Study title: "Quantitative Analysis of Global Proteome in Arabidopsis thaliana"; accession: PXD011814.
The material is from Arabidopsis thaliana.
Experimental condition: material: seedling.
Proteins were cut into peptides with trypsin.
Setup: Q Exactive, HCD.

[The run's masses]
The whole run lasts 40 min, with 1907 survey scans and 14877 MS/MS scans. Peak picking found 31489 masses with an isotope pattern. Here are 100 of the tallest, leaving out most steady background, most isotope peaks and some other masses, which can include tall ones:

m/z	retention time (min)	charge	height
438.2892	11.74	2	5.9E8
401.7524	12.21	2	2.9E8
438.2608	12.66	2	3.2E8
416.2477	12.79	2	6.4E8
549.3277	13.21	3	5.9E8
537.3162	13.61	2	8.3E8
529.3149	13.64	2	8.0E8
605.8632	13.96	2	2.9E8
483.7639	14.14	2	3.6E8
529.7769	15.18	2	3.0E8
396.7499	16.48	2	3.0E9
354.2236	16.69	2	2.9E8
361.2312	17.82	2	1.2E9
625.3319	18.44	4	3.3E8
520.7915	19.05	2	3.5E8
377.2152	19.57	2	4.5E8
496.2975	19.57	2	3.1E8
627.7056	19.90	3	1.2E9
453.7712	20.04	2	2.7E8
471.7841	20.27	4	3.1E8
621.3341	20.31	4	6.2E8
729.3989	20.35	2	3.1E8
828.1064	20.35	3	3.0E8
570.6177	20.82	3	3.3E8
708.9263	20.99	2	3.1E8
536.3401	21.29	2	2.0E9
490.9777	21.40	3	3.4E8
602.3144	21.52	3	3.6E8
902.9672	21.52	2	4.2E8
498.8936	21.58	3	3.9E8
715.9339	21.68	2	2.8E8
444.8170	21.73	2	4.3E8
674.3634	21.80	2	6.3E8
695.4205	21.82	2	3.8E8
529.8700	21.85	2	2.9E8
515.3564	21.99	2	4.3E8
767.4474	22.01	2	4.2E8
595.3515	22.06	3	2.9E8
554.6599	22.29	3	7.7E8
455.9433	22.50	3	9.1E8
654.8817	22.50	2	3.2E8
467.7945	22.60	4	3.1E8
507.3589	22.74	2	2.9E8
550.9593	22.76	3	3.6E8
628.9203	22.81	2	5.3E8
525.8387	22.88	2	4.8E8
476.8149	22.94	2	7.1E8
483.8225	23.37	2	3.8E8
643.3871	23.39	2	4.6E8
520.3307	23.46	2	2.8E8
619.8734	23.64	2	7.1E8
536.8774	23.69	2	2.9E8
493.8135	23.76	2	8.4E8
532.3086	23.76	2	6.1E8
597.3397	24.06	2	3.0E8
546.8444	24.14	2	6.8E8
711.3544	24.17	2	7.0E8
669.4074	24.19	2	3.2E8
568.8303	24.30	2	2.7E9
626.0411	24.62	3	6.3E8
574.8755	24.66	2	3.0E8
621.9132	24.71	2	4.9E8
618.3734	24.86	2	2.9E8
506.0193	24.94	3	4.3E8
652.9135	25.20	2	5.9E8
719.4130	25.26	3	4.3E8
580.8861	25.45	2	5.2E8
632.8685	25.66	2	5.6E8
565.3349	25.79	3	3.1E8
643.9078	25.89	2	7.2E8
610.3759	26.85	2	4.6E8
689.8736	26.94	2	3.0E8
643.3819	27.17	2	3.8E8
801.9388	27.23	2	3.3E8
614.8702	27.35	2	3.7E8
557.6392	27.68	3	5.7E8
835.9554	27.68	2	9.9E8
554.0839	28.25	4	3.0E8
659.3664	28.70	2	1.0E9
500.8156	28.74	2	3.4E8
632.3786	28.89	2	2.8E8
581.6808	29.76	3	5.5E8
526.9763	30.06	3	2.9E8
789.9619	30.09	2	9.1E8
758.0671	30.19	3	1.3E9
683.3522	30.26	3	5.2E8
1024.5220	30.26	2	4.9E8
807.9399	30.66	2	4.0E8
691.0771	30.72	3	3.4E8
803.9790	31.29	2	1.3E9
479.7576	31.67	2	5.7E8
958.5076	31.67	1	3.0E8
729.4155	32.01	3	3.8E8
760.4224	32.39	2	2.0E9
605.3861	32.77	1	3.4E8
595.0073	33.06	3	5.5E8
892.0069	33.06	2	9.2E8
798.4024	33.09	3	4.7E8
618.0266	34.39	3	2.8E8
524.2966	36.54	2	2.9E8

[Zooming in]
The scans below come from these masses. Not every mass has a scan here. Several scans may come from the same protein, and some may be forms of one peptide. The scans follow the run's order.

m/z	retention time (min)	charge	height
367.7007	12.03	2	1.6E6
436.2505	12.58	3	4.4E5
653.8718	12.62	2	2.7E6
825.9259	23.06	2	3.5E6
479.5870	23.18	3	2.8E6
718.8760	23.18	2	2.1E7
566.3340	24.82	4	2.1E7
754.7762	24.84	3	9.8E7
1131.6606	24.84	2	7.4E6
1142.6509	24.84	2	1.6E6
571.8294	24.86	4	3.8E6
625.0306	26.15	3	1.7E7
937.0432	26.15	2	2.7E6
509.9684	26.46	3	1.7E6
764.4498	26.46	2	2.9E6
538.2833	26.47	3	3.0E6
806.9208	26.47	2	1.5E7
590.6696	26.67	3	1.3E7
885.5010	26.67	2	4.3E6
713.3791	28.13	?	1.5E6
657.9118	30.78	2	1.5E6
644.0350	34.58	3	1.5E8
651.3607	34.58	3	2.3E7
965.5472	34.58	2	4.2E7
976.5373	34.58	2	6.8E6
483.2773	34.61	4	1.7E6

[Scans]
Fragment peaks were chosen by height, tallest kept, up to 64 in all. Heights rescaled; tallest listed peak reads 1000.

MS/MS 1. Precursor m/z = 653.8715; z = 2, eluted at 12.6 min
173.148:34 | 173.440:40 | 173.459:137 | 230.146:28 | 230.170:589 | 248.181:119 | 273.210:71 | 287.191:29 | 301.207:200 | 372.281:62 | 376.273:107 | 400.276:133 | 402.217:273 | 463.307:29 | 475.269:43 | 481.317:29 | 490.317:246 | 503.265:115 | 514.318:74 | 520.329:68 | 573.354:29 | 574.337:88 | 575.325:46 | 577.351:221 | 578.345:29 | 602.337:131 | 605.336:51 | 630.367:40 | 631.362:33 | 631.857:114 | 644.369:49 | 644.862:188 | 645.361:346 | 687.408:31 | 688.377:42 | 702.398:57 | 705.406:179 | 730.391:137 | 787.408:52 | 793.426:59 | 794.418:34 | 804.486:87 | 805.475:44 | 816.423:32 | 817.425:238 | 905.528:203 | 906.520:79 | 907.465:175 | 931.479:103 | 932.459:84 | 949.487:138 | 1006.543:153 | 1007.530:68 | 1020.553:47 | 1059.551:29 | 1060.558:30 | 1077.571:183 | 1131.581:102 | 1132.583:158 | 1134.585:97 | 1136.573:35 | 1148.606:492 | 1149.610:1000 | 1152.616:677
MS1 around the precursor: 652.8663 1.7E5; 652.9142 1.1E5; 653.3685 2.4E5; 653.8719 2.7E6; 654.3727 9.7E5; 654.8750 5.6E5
Ions assigned:
mz,ion
376.273,y1+ +K(tmt)
463.307,y2+ +S
520.329,y3+ +G
577.351,y4+ +G
705.406,y5+ +Q
804.486,y6+ +V
905.528,y7+ +T
1020.553,y8+ +D
287.191,b1+ +(tmt)-G
402.217,b2+ +D
503.265,b3+ +T
602.337,b4+ +V
730.391,b5+ +Q
787.408,b6+ +G
931.479,b8+ +GS
687.408,y5-H2O+
688.377,y5-NH3+
475.269,a3+
574.337,a4+
644.862,p-H2O++
645.361,p-NH3++
230.170,intact tag
Likeliest peptide: (tmt)-GDTVQGGSK(tmt) 0.90
Apparently also in the isolation window: (tmt)-AVNSTDNK(tmt) (2+, m/z 653.87): b2+ 400.276, y2+ 490.317, b3+ 514.318, b5+ 702.398, y5+ 793.426, b6+ 817.425, y6+ 907.465

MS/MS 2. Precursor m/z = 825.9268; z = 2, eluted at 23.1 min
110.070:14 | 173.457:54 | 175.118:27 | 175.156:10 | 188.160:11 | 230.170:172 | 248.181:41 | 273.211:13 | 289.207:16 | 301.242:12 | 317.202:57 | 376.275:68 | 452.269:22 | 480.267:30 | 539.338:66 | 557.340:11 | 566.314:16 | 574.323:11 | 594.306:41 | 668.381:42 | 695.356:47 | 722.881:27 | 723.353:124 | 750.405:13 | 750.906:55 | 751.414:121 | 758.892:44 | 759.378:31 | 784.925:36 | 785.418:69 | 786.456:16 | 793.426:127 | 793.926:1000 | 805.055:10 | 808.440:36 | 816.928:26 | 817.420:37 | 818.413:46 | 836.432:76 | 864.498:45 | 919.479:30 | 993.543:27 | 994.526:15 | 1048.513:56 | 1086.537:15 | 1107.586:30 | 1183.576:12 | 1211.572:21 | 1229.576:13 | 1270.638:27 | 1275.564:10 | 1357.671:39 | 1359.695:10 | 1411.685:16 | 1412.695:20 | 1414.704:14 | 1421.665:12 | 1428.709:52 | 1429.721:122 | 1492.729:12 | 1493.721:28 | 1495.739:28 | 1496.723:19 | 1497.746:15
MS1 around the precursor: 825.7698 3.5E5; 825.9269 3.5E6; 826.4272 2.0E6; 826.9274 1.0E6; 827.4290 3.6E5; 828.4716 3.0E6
Ions assigned:
mz,ion
376.275,y1+ +K(tmt)
539.338,y2+ +Y
668.381,y3+ +E
317.202,b1+ +(tmt)-S
480.267,b2+ +Y
594.306,b3+ +N
723.353,b4+ +E
836.432,b5+ +L
1275.564,b8+ +M(ox)EY
751.414,y4-CH4SO+
864.498,y5-CH4SO+
993.543,y6-CH4SO+
1107.586,y7-CH4SO+
1048.513,b7-CH4SO+
1211.572,b8-CH4SO+
289.207,a1+
452.269,a2+
566.314,a3+
695.356,a4+
808.440,a5+
793.926,p-CH4SO++
230.170,intact tag
Likeliest peptide: (tmt)-SYNELM(ox)EYK(tmt) 0.99

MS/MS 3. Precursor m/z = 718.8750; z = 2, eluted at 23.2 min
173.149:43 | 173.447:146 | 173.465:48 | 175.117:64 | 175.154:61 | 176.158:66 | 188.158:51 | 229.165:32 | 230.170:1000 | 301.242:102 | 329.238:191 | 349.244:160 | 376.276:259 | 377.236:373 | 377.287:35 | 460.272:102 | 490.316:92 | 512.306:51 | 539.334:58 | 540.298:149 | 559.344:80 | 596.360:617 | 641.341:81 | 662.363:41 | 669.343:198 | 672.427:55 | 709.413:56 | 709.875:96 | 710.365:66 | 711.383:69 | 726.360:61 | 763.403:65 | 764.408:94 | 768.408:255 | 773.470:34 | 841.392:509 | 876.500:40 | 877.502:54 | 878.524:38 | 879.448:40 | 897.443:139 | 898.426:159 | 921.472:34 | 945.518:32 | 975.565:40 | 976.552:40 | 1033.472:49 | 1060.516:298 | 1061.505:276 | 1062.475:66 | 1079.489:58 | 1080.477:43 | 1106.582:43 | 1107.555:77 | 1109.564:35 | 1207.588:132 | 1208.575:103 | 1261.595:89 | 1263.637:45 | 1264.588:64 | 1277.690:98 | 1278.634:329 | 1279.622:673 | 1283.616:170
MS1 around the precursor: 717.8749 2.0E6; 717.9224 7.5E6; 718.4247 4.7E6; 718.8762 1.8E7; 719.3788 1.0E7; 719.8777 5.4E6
Ions assigned:
mz,ion
376.276,y1+ +K(tmt)
539.334,y2+ +Y
596.360,y3+ +G
711.383,y4+ +D
768.408,y5+ +G
897.443,y6+ +E
1060.516,y7+ +Y
377.236,b1+ +(tmt)-F
540.298,b2+ +Y
669.343,b3+ +E
726.360,b4+ +G
841.392,b5+ +D
898.426,b6+ +G
879.448,y6-H2O+
349.244,a1+
512.306,a2+
641.341,a3+
709.875,p-H2O++
710.365,p-NH3++
230.170,intact tag
Likeliest peptide: (tmt)-FYEGDGYK(tmt) 0.99

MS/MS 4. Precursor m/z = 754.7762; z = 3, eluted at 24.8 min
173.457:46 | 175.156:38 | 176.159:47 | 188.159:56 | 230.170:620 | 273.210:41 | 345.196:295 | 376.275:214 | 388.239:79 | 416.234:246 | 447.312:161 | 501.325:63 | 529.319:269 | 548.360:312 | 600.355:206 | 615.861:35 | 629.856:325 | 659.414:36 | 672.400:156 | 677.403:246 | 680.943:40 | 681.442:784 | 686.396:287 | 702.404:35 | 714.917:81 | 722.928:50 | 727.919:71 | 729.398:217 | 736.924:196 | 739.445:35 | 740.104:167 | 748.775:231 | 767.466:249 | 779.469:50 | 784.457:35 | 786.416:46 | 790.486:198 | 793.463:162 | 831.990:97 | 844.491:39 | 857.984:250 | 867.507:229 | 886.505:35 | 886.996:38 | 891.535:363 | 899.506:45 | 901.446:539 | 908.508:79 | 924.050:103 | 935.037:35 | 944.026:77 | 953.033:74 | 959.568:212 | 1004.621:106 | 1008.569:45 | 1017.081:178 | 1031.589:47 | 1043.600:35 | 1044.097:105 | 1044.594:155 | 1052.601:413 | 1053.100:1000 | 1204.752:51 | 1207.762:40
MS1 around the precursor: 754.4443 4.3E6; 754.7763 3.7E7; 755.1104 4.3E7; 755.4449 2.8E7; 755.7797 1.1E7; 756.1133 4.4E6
Ions assigned:
mz,ion
376.275,y1+ +K(tmt)
447.312,y2+ +A
548.360,y3+ +T
677.403,y4+ +E
790.486,y5+ +L
891.535,y6+ +T
1004.621,y7+ +I
681.442,y8++ +K(tmt)
767.466,y10++ +GD
831.990,y11++ +E
867.507,y12++ +A
924.050,y13++ +L
959.568,y14++ +A
345.196,b1+ +(tmt)-D
416.234,b2+ +A
529.319,b3+ +L
600.355,b4+ +A
729.398,b5+ +E
786.416,b6+ +G
901.446,b7+ +D
629.856,b8++ +K(tmt)
686.396,b9++ +I
736.924,b10++ +T
793.463,b11++ +L
857.984,b12++ +E
908.508,b13++ +T
944.026,b14++ +A
727.919,b10-H2O++
784.457,b11-H2O++
899.506,b13-H2O++
388.239,a2+
501.325,a3+
748.775,p-H2O+++
230.170,intact tag
Likeliest peptide: (tmt)-DALAEGDK(tmt)ITLETAK(tmt) 0.99

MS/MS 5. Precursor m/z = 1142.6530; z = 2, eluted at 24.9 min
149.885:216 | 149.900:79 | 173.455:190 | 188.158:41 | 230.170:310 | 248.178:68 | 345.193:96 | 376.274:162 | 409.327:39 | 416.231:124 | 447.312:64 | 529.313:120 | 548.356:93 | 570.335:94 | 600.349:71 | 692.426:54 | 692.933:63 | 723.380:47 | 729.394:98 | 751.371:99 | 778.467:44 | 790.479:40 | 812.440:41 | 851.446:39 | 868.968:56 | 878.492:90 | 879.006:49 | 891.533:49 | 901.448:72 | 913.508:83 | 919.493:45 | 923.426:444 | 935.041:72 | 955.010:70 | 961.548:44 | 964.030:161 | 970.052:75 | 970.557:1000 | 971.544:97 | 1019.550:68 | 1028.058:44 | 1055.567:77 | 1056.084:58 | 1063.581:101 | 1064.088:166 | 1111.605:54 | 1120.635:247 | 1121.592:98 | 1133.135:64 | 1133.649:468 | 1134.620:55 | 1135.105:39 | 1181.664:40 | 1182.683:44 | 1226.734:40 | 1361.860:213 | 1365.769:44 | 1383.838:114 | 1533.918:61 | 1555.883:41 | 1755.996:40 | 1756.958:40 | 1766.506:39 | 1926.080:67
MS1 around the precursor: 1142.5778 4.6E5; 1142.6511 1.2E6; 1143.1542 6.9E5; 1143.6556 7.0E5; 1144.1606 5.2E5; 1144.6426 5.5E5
Ions assigned: no assignments
Likeliest peptide: unassigned

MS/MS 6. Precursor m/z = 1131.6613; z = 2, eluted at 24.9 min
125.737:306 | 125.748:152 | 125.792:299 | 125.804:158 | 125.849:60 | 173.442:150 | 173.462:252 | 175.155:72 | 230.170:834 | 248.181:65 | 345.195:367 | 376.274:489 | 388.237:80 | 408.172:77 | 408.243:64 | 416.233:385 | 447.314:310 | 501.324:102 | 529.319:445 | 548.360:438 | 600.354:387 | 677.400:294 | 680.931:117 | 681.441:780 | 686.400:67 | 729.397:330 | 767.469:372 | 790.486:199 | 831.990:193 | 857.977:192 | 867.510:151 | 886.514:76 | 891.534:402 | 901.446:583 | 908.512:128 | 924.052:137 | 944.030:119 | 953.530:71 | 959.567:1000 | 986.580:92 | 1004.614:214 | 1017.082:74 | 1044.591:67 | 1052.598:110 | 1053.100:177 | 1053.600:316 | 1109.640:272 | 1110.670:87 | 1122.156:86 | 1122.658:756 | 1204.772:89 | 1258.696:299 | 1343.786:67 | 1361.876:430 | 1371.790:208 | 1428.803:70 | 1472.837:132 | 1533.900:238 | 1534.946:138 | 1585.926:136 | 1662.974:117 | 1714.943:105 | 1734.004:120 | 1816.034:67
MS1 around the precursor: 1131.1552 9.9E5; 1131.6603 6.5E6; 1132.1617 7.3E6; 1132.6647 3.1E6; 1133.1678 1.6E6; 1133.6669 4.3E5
The same neutral mass as scan 4, at another charge and at about the same time. The peaks in common include scan 4's y6+, y7+, y8++, y10++, y11++, y12++, y13++ and y14++.
Ions assigned:
mz,ion
376.274,y1+ +K(tmt)
447.314,y2+ +A
548.360,y3+ +T
677.400,y4+ +E
790.486,y5+ +L
891.534,y6+ +T
1004.614,y7+ +I
1361.876,y8+ +K(tmt)
681.441,y8++
1533.900,y10+ +GD
767.469,y10++
1662.974,y11+ +E
831.990,y11++
1734.004,y12+ +A
867.510,y12++
924.052,y13++ +L
959.567,y14++ +A
345.195,b1+ +(tmt)-D
416.233,b2+ +A
529.319,b3+ +L
600.354,b4+ +A
729.397,b5+ +E
901.446,b7+ +GD
1258.696,b8+ +K(tmt)
1371.790,b9+ +I
686.400,b9++
1472.837,b10+ +T
1585.926,b11+ +L
1714.943,b12+ +E
857.977,b12++
1816.034,b13+ +T
908.512,b13++
944.030,b14++ +A
388.237,a2+
501.324,a3+
1343.786,a9+
1122.658,p-H2O++
230.170,intact tag
Likeliest peptide: (tmt)-DALAEGDK(tmt)ITLETAK(tmt) 0.99

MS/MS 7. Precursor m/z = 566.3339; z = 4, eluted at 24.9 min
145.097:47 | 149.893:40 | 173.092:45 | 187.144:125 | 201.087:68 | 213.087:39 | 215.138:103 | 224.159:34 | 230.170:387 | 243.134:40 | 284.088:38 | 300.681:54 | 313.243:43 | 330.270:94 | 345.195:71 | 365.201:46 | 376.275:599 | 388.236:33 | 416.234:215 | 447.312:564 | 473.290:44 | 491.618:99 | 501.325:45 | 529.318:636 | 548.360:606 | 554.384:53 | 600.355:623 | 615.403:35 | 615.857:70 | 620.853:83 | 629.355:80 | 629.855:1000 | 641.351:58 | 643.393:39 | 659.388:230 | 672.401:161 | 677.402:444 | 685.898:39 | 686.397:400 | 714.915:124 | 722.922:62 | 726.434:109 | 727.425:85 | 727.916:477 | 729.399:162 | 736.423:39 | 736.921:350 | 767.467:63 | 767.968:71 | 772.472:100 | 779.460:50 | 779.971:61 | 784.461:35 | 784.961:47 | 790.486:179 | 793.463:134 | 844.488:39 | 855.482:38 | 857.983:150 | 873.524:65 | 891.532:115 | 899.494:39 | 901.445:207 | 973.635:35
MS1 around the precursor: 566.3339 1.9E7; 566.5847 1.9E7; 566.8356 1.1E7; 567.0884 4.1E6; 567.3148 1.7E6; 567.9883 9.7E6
The same neutral mass as scan 4, in a different charge state and at about the same time. Shared peaks include scan 4's b12++, y1+, y2+, y3+, y4+, y5+, y6+ and y10++.
Ions assigned:
mz,ion
376.275,y1+ +K(tmt)
447.312,y2+ +A
224.159,y2++
548.360,y3+ +T
677.402,y4+ +E
790.486,y5+ +L
891.532,y6+ +T
767.467,y10++
345.195,b1+ +(tmt)-D
416.234,b2+ +A
529.318,b3+ +L
600.355,b4+ +A
729.399,b5+ +E
901.445,b7+ +GD
629.855,b8++ +K(tmt)
686.397,b9++ +I
736.921,b10++ +T
793.463,b11++ +L
857.983,b12++ +E
659.388,y4-H2O+
772.472,y5-H2O+
873.524,y6-H2O+
620.853,b8-H2O++
727.916,b10-H2O++
784.461,b11-H2O++
388.236,a2+
501.325,a3+
145.097,int(TA-CO)
173.092,int(TA)
187.144,int(IT-CO)
201.087,int(AE)
215.138,int(IT)
243.134,int(LE)
473.290,int(DK(tmt))
643.393,int(GDK(tmt)I)
230.170,intact tag
767.968,y10++ iso1
784.961,b11-H2O++ iso1
Likeliest peptide: (tmt)-DALAEGDK(tmt)ITLETAK(tmt) 0.99

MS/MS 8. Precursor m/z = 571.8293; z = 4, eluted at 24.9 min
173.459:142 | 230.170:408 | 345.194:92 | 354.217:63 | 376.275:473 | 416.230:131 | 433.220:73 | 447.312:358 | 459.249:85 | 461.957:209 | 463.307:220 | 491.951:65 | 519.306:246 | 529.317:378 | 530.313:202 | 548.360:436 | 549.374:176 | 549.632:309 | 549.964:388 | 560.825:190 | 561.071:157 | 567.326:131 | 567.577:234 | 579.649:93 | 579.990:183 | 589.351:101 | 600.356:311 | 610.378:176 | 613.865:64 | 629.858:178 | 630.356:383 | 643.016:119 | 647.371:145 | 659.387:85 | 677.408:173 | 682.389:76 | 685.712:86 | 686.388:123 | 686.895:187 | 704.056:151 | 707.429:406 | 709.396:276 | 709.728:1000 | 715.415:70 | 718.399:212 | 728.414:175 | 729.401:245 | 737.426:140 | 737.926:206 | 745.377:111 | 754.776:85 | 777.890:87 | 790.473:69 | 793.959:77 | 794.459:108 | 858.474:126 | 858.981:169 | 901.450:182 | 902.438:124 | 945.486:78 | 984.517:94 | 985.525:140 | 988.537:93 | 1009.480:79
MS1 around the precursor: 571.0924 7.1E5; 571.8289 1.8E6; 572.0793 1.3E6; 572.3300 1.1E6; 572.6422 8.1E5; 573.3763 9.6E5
Ions assigned: no assignments
Likeliest peptide: none found

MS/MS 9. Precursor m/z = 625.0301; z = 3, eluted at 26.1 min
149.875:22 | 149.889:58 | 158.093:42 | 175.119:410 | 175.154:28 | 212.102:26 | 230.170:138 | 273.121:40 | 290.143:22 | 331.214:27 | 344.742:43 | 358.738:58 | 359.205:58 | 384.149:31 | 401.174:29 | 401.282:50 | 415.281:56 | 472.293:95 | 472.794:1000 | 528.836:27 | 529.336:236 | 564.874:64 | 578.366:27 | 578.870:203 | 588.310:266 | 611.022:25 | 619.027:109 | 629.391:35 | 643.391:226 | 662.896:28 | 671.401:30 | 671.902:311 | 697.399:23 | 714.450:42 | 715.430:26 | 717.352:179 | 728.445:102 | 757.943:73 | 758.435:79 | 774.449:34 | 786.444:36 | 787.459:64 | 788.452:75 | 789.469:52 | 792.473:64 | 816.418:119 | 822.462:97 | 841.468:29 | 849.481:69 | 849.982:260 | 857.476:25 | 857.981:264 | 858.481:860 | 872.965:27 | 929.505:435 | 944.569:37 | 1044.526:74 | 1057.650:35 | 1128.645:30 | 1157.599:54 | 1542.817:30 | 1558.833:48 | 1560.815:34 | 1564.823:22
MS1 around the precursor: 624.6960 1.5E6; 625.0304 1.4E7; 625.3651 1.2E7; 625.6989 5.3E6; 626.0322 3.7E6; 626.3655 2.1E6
Ions assigned:
mz,ion
175.119,y1+ +R
290.143,y2+ +D
588.310,y5+ +GLQ
717.352,y6+ +E
816.418,y7+ +V
929.505,y8+ +L
1044.526,y9+ +D
757.943,y11++ +K(tmt)L
358.738,b2++ +(tmt)-EK(tmt)
415.281,b3++ +L
472.794,b4++ +D
529.336,b5++ +L
578.870,b6++ +V
643.391,b7++ +E
671.902,b8++ +G
728.445,b9++ +L
792.473,b10++ +Q
849.982,b11++ +D
158.093,y1-NH3+
273.121,y2-NH3+
401.174,y3-NH3+
662.896,b8-H2O++
841.468,b11-NH3++
331.214,a1+
619.027,p-H2O+++
230.170,intact tag
Likeliest peptide: (tmt)-EK(tmt)LDLVEGLQDR 0.99

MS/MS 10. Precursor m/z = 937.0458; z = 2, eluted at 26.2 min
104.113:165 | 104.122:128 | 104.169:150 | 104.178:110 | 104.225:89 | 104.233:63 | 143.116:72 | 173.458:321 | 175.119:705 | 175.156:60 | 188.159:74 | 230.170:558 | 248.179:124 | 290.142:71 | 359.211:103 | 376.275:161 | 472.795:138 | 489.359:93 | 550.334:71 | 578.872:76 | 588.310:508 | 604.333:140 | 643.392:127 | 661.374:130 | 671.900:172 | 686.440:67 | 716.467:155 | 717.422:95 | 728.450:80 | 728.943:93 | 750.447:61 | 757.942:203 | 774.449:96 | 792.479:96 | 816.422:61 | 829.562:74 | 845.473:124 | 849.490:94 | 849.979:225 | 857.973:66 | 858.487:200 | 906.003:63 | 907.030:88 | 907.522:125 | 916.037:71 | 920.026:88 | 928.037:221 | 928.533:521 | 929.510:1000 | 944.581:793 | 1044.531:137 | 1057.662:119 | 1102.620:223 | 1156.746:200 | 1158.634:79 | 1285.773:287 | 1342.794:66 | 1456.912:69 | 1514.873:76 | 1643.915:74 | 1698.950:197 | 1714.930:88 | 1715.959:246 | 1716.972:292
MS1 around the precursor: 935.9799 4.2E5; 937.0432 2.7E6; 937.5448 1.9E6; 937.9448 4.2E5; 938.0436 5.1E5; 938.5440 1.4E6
Same neutral mass as scan 9, at another charge and at about the same time. Recurring here: that scan's b11++, y1+, y2+, y5+, y7+, y8+, y9+ and y11++.
Ions assigned:
mz,ion
175.119,y1+ +R
290.142,y2+ +D
588.310,y5+ +GLQ
816.422,y7+ +VE
929.510,y8+ +L
1044.531,y9+ +D
1514.873,y11+ +K(tmt)L
757.942,y11++
359.211,b1+ +(tmt)-E
716.467,b2+ +K(tmt)
829.562,b3+ +L
944.581,b4+ +D
1057.662,b5+ +L
1156.746,b6+ +V
578.872,b6++
1285.773,b7+ +E
643.392,b7++
1342.794,b8+ +G
671.900,b8++
728.450,b9++ +L
792.479,b10++ +Q
1698.950,b11+ +D
849.979,b11++
928.037,p-H2O++
928.533,p-NH3++
230.170,intact tag
Likeliest peptide: (tmt)-EK(tmt)LDLVEGLQDR 0.99

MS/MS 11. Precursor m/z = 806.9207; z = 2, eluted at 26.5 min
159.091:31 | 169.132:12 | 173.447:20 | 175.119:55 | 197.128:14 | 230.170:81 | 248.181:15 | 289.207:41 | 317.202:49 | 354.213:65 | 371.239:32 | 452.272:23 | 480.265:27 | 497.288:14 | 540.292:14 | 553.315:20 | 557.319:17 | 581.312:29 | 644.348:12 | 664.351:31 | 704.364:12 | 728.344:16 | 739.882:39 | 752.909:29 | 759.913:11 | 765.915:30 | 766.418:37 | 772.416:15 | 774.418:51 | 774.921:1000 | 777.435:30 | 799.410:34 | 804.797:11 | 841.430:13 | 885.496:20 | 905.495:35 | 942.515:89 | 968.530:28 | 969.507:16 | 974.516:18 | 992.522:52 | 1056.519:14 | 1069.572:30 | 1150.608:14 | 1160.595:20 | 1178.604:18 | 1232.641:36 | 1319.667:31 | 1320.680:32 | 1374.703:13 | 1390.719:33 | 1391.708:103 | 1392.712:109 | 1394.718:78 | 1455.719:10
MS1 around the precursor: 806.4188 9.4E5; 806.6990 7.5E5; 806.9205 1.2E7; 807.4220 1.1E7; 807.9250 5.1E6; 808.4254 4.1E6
Ions assigned:
mz,ion
175.119,y1+ +R
371.239,y3+ +PV
557.319,y4+ +W
644.348,y5+ +S
772.416,y6+ +Q
885.496,y7+ +L
317.202,b1+ +(tmt)-S
480.265,b2+ +Y
581.312,b3+ +T
728.344,b4+ +M(ox)
841.430,b5+ +L
1056.519,b7+ +QS
354.213,y3-NH3+
540.292,y4-NH3+
968.530,y8-CH4SO+
1069.572,y9-CH4SO+
1232.641,y10-CH4SO+
664.351,b4-CH4SO+
777.435,b5-CH4SO+
905.495,b6-CH4SO+
992.522,b7-CH4SO+
1178.604,b8-CH4SO+
289.207,a1+
452.272,a2+
553.315,a3+
774.921,p-CH4SO++
159.091,W immonium
230.170,intact tag
Likeliest peptide: (tmt)-SYTM(ox)LQSWPVR 0.99

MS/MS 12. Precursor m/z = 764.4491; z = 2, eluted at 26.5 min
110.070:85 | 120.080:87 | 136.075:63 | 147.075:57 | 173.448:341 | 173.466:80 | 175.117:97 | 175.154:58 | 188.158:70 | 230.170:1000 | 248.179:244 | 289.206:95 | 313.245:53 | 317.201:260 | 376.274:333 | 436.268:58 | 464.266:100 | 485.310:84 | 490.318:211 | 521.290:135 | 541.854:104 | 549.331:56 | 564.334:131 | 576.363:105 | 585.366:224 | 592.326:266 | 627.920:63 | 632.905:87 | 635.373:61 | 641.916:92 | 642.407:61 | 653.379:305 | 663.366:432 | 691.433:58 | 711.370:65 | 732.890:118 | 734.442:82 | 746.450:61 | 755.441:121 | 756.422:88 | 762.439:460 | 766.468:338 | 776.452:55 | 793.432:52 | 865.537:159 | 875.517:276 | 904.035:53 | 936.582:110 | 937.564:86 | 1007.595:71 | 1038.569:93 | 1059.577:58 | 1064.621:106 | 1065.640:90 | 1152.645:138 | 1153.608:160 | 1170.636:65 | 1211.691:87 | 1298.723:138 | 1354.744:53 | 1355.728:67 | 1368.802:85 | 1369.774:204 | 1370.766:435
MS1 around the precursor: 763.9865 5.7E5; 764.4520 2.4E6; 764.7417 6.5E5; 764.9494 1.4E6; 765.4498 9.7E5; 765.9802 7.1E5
Ions assigned:
mz,ion
376.274,y1+ +K(tmt)
490.318,y2+ +N
653.379,y3+ +Y
766.468,y4+ +I
865.537,y5+ +V
936.582,y6+ +A
1007.595,y7+ +A
1064.621,y8+ +G
1211.691,y9+ +F
317.201,b1+ +(tmt)-S
464.266,b2+ +F
521.290,b3+ +G
592.326,b4+ +A
663.366,b5+ +A
762.439,b6+ +V
875.517,b7+ +I
1038.569,b8+ +Y
1152.645,b9+ +N
635.373,y3-H2O+
289.206,a1+
436.268,a2+
564.334,a4+
734.442,a6+
755.441,p-H2O++
120.080,F immonium
136.075,Y immonium
230.170,intact tag
Likeliest peptide: (tmt)-SFGAAVIYNK(tmt) 0.99

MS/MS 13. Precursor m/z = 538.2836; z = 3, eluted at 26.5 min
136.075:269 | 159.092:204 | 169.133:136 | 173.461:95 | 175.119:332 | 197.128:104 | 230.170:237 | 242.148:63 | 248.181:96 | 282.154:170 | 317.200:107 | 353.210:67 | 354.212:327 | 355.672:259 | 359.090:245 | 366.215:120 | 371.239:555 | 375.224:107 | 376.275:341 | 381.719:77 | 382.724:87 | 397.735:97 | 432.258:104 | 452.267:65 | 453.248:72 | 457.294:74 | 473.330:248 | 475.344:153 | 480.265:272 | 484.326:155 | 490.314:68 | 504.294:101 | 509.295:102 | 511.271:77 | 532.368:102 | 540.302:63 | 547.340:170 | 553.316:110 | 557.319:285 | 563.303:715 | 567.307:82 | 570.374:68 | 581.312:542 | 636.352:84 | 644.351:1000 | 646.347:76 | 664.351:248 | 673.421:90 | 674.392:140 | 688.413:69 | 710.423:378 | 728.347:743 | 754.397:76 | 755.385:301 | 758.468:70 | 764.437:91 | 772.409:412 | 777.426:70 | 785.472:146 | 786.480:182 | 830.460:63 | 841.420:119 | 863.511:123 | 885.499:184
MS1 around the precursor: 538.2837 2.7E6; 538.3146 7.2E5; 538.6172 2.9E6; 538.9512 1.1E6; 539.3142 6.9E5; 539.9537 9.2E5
Same neutral mass as scan 11, in a different charge state and at about the same time. The peaks in common include scan 11's b3+, b4+, y1+, y3+, y4+, y5+, y6+ and y7+.
Ions assigned:
mz,ion
175.119,y1+ +R
371.239,y3+ +PV
557.319,y4+ +W
644.351,y5+ +S
772.409,y6+ +Q
885.499,y7+ +L
317.200,b1+ +(tmt)-S
480.265,b2+ +Y
581.312,b3+ +T
728.347,b4+ +M(ox)
354.212,y3-NH3+
754.397,y6-H2O+
755.385,y6-NH3+
563.303,b3-H2O+
664.351,b4-CH4SO+
452.267,a2+
553.316,a3+
169.133,int(PV-CO)
197.128,int(PV)
242.148,int(LQ)
136.075,Y immonium
159.092,W immonium
230.170,intact tag
Likeliest peptide: (tmt)-SYTM(ox)LQSWPVR 0.99

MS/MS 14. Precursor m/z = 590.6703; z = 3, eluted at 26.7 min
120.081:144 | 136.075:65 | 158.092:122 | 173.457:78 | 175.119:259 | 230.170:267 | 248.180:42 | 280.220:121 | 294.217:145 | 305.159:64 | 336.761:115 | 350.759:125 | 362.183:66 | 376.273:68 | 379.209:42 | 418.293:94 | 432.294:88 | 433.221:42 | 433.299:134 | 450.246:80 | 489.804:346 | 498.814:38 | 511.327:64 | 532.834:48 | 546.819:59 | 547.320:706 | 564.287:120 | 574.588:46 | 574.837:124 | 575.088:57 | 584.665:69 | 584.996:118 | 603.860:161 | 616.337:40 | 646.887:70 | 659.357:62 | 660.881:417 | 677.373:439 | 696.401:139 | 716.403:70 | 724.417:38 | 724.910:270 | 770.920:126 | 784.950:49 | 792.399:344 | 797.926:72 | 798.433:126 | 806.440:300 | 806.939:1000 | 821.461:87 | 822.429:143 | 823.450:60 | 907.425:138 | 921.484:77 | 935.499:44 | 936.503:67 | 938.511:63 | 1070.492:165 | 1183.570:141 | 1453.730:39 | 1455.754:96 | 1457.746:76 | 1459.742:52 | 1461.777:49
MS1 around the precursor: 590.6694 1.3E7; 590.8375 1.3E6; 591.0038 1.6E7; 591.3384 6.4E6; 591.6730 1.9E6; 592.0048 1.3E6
Ions assigned:
mz,ion
175.119,y1+ +R
379.209,y3+ +GF
450.246,y4+ +A
564.287,y5+ +N
677.373,y6+ +L
792.399,y7+ +D
907.425,y8+ +D
1070.492,y9+ +Y
1183.570,y10+ +L
294.217,b1++ +(tmt)-K(tmt)
350.759,b2++ +L
432.294,b3++ +Y
489.804,b4++ +D
547.320,b5++ +D
603.860,b6++ +L
660.881,b7++ +N
696.401,b8++ +A
724.910,b9++ +G
158.092,y1-NH3+
305.159,y2-NH3+
362.183,y3-NH3+
433.221,y4-NH3+
716.403,b9-NH3++
584.665,p-H2O+++
584.996,p-NH3+++
120.081,F immonium
136.075,Y immonium
230.170,intact tag
Likeliest peptide: (tmt)-K(tmt)LYDDLNAGFR 0.99

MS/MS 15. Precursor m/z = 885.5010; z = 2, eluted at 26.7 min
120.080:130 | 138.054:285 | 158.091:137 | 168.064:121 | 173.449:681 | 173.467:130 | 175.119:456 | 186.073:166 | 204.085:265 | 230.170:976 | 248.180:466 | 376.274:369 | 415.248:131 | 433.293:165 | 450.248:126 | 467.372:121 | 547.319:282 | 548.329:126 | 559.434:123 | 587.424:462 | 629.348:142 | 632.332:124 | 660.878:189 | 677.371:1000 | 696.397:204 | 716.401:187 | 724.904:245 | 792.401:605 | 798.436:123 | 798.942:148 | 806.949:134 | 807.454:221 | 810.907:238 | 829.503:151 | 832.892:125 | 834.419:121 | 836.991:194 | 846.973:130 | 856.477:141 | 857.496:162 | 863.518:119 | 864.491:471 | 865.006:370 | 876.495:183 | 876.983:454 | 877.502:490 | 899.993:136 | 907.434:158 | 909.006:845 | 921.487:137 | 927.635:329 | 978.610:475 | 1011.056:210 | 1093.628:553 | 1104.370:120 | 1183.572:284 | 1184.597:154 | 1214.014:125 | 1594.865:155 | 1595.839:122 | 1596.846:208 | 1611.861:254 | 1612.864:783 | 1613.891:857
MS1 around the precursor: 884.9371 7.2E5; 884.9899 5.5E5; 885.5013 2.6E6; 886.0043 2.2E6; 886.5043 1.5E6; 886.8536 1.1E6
Same neutral mass as scan 14, in a different charge state and at about the same time. Recurring here: that scan's b8++, b9++, y1+, y4+, y6+, y7+, y8+ and y10+.
Ions assigned:
mz,ion
175.119,y1+ +R
450.248,y4+ +AGF
677.371,y6+ +LN
792.401,y7+ +D
907.434,y8+ +D
1183.572,y10+ +LY
587.424,b1+ +(tmt)-K(tmt)
978.610,b4+ +LYD
1093.628,b5+ +D
547.319,b5++
660.878,b7++ +LN
696.397,b8++ +A
724.904,b9++ +G
798.436,b10++ +F
158.091,y1-NH3+
716.401,b9-NH3++
559.434,a1+
876.495,p-H2O++
876.983,p-NH3++
120.080,F immonium
230.170,intact tag
798.942,b10++ iso1
Likeliest peptide: (tmt)-K(tmt)LYDDLNAGFR 0.99

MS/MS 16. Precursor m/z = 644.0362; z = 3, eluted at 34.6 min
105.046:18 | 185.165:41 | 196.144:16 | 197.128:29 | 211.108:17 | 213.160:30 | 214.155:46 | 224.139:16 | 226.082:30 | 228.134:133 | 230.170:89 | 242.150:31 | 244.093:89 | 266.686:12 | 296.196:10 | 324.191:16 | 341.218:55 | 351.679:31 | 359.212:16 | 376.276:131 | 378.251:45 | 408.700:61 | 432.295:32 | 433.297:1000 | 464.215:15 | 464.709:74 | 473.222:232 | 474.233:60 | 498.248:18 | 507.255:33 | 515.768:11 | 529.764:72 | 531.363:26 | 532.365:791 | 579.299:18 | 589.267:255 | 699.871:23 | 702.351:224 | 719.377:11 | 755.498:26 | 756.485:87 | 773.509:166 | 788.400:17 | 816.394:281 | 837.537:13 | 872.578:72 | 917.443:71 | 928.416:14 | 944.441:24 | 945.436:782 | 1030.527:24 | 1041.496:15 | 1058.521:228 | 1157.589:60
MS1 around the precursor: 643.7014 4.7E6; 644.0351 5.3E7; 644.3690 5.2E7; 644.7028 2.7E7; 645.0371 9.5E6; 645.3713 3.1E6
Ions assigned:
mz,ion
376.276,y1+ +K(tmt)
433.297,y2+ +G
532.365,y3+ +V
266.686,y3++
773.509,y5+ +QL
872.578,y6+ +V
359.212,b1+ +(tmt)-E
589.267,b3+ +DD
702.351,b4+ +L
816.394,b5+ +N
945.436,b6+ +E
1058.521,b7+ +I
1157.589,b8+ +V
756.485,y5-NH3+
928.416,b6-NH3+
1041.496,b7-NH3+
788.400,a5+
917.443,a6+
1030.527,a7+
185.165,int(IV-CO)
213.160,int(IV)
214.155,int(QL-CO)
226.082,int(NE-H2O)
228.134,int(LN)
242.150,int(QL)
244.093,int(NE)
341.218,int(IVQ)
230.170,intact tag
Likeliest peptide: (tmt)-EDDLNEIVQLVGK(tmt) 0.99

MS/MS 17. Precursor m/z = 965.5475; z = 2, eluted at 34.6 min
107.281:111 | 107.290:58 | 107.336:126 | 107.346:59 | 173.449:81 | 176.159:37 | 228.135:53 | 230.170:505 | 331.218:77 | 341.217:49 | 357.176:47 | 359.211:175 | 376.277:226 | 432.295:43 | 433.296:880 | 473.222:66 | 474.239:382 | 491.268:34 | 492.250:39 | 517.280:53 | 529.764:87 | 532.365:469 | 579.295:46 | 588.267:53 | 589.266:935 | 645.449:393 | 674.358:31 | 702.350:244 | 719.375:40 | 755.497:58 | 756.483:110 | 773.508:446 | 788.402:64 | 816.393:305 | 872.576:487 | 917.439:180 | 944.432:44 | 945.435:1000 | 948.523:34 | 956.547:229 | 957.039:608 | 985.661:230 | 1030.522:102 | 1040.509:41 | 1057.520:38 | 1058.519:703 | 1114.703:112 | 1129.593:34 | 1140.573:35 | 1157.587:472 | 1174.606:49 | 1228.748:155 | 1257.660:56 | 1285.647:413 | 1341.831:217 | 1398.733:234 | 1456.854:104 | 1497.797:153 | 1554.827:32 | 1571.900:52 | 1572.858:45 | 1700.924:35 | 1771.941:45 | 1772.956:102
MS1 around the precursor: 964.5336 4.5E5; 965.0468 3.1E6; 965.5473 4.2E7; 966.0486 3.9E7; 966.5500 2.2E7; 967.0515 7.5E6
Same neutral mass as scan 16, in a different charge state and at about the same time. Recurring here: scan 16's b6+, b7+, b8+, y1+, y2+, y3+, y5+ and y6+.
Ions assigned:
mz,ion
376.277,y1+ +K(tmt)
433.296,y2+ +G
532.365,y3+ +V
645.449,y4+ +L
773.508,y5+ +Q
872.576,y6+ +V
985.661,y7+ +I
1114.703,y8+ +E
1228.748,y9+ +N
1341.831,y10+ +L
1456.854,y11+ +D
359.211,b1+ +(tmt)-E
474.239,b2+ +D
589.266,b3+ +D
702.350,b4+ +L
816.393,b5+ +N
945.435,b6+ +E
1058.519,b7+ +I
1157.587,b8+ +V
1285.647,b9+ +Q
1398.733,b10+ +L
1497.797,b11+ +V
1554.827,b12+ +G
756.483,y5-NH3+
1040.509,b7-H2O+
331.218,a1+
674.358,a4+
788.402,a5+
917.439,a6+
1030.522,a7+
1129.593,a8+
1257.660,a9+
956.547,p-H2O++
957.039,p-NH3++
228.135,int(LN)
341.217,int(IVQ)
357.176,int(LNE)
230.170,intact tag
Likeliest peptide: (tmt)-EDDLNEIVQLVGK(tmt) 0.99

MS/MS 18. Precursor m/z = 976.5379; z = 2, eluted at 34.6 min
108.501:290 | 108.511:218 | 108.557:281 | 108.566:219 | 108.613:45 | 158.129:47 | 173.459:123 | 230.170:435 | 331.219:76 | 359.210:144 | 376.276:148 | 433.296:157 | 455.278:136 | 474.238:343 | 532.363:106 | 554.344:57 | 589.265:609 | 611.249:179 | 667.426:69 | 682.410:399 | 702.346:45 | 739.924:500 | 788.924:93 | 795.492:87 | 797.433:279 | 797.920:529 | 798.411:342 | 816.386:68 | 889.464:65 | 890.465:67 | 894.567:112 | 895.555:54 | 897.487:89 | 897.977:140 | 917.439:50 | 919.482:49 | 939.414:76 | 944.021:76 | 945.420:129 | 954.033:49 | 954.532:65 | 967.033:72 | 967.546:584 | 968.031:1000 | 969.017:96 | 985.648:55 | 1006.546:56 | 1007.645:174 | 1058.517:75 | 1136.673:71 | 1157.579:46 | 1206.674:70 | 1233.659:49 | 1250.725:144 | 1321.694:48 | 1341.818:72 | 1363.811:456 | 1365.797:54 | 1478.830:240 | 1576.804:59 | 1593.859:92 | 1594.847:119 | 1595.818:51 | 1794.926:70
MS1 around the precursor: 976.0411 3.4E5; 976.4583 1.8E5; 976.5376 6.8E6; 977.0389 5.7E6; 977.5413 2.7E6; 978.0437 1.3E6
Ions assigned: no assignments
Likeliest peptide: unidentified

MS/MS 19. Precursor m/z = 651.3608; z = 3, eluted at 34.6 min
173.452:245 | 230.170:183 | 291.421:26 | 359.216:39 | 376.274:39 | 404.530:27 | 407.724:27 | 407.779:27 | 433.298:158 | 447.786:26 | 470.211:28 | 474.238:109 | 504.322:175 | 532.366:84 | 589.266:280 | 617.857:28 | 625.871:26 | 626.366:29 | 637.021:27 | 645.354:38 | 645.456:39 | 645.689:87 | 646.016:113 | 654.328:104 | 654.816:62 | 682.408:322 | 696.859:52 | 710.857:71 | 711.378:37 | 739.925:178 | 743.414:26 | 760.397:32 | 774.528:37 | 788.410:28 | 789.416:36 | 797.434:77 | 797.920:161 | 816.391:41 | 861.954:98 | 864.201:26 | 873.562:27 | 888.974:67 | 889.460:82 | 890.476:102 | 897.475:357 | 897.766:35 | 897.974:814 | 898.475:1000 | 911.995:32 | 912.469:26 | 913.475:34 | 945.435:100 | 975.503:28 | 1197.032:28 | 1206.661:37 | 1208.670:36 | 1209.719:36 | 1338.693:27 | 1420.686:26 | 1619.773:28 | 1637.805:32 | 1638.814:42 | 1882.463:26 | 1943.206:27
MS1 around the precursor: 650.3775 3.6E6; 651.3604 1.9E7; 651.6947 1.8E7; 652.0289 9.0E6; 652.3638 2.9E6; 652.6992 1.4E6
Ions assigned: no assignments
Likeliest peptide: no reliable match

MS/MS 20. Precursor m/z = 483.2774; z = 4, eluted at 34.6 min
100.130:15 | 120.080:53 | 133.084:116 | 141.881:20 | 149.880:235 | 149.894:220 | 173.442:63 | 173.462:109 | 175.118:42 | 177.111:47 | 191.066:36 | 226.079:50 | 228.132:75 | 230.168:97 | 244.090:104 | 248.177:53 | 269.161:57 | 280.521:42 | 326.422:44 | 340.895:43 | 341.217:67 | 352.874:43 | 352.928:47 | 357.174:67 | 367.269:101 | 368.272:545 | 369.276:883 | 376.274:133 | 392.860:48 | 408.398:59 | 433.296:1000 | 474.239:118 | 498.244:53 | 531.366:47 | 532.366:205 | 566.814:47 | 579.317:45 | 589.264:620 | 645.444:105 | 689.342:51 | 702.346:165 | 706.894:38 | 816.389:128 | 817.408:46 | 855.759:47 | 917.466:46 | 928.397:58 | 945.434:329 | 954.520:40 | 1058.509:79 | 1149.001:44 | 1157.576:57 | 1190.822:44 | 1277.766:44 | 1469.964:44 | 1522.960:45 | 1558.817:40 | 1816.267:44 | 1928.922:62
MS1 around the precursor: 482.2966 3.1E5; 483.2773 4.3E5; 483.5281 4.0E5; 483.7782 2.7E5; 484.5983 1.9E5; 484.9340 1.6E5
The same neutral mass as scan 17, in a different charge state and at about the same time. Shared peaks include scan 17's b5+, b6+, b7+, b8+, y1+, y2+, y3+ and y4+.
Ions assigned:
mz,ion
376.274,y1+ +K(tmt)
433.296,y2+ +G
532.366,y3+ +V
645.444,y4+ +L
474.239,b2+ +(tmt)-ED
589.264,b3+ +D
702.346,b4+ +L
816.389,b5+ +N
945.434,b6+ +E
1058.509,b7+ +I
1157.576,b8+ +V
928.397,b6-NH3+
226.079,int(NE-H2O)
228.132,int(LN)
244.090,int(NE)
341.217,int(IVQ)
357.174,int(LNE)
230.168,intact tag
Likeliest peptide: (tmt)-EDDLNEIVQLVGK(tmt) 0.99

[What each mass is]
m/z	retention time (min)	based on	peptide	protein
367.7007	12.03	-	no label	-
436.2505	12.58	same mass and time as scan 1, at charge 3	(tmt)-GDTVQGGSK(tmt)	-
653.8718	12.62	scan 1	(tmt)-GDTVQGGSK(tmt)	-
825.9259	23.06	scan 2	(tmt)-SYNELM(ox)EYK(tmt)	VHA-a3
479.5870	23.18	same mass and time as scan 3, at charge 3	(tmt)-FYEGDGYK(tmt)	VHA-a3 (or a close relative)
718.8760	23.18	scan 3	(tmt)-FYEGDGYK(tmt)	VHA-a3 (or a close relative)
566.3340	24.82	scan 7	(tmt)-DALAEGDK(tmt)ITLETAK(tmt)	VHA-A
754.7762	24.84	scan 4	(tmt)-DALAEGDK(tmt)ITLETAK(tmt)	VHA-A
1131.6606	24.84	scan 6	(tmt)-DALAEGDK(tmt)ITLETAK(tmt)	VHA-A
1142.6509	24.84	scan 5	no label	-
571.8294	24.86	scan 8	no label	-
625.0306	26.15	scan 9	(tmt)-EK(tmt)LDLVEGLQDR	MFP1
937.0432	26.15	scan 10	(tmt)-EK(tmt)LDLVEGLQDR	MFP1
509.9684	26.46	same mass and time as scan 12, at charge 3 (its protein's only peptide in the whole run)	(tmt)-SFGAAVIYNK(tmt)	PIP2-2 (or a close relative) (rests on one peptide)
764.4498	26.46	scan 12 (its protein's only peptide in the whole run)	(tmt)-SFGAAVIYNK(tmt)	PIP2-2 (or a close relative) (rests on one peptide)
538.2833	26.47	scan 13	(tmt)-SYTM(ox)LQSWPVR	VHA-A
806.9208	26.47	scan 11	(tmt)-SYTM(ox)LQSWPVR	VHA-A
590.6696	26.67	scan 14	(tmt)-K(tmt)LYDDLNAGFR	VHA-A
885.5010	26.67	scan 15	(tmt)-K(tmt)LYDDLNAGFR	VHA-A
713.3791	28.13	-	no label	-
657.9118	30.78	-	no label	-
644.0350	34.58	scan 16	(tmt)-EDDLNEIVQLVGK(tmt)	VHA-A
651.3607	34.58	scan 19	no label	-
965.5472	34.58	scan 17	(tmt)-EDDLNEIVQLVGK(tmt)	VHA-A
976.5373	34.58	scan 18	no label	-
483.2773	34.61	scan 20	(tmt)-EDDLNEIVQLVGK(tmt)	VHA-A

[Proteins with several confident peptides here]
- Scans 2 and 3: 2 peptides of V-type proton ATPase subunit a3 (VHA-a3, Q8W4S4). These scans cover residues 130-138 and 800-807 of its 821 residues. 1 of the peptides could also come from a close relative.
- Scans 4, 6, 7, 11, 13, 14, 15, 16, 17 and 20: 4 peptides of V-type proton ATPase catalytic subunit A (VHA-A, O23654). These scans cover residues 204-214, 489-516 and 606-616 of its 623 residues.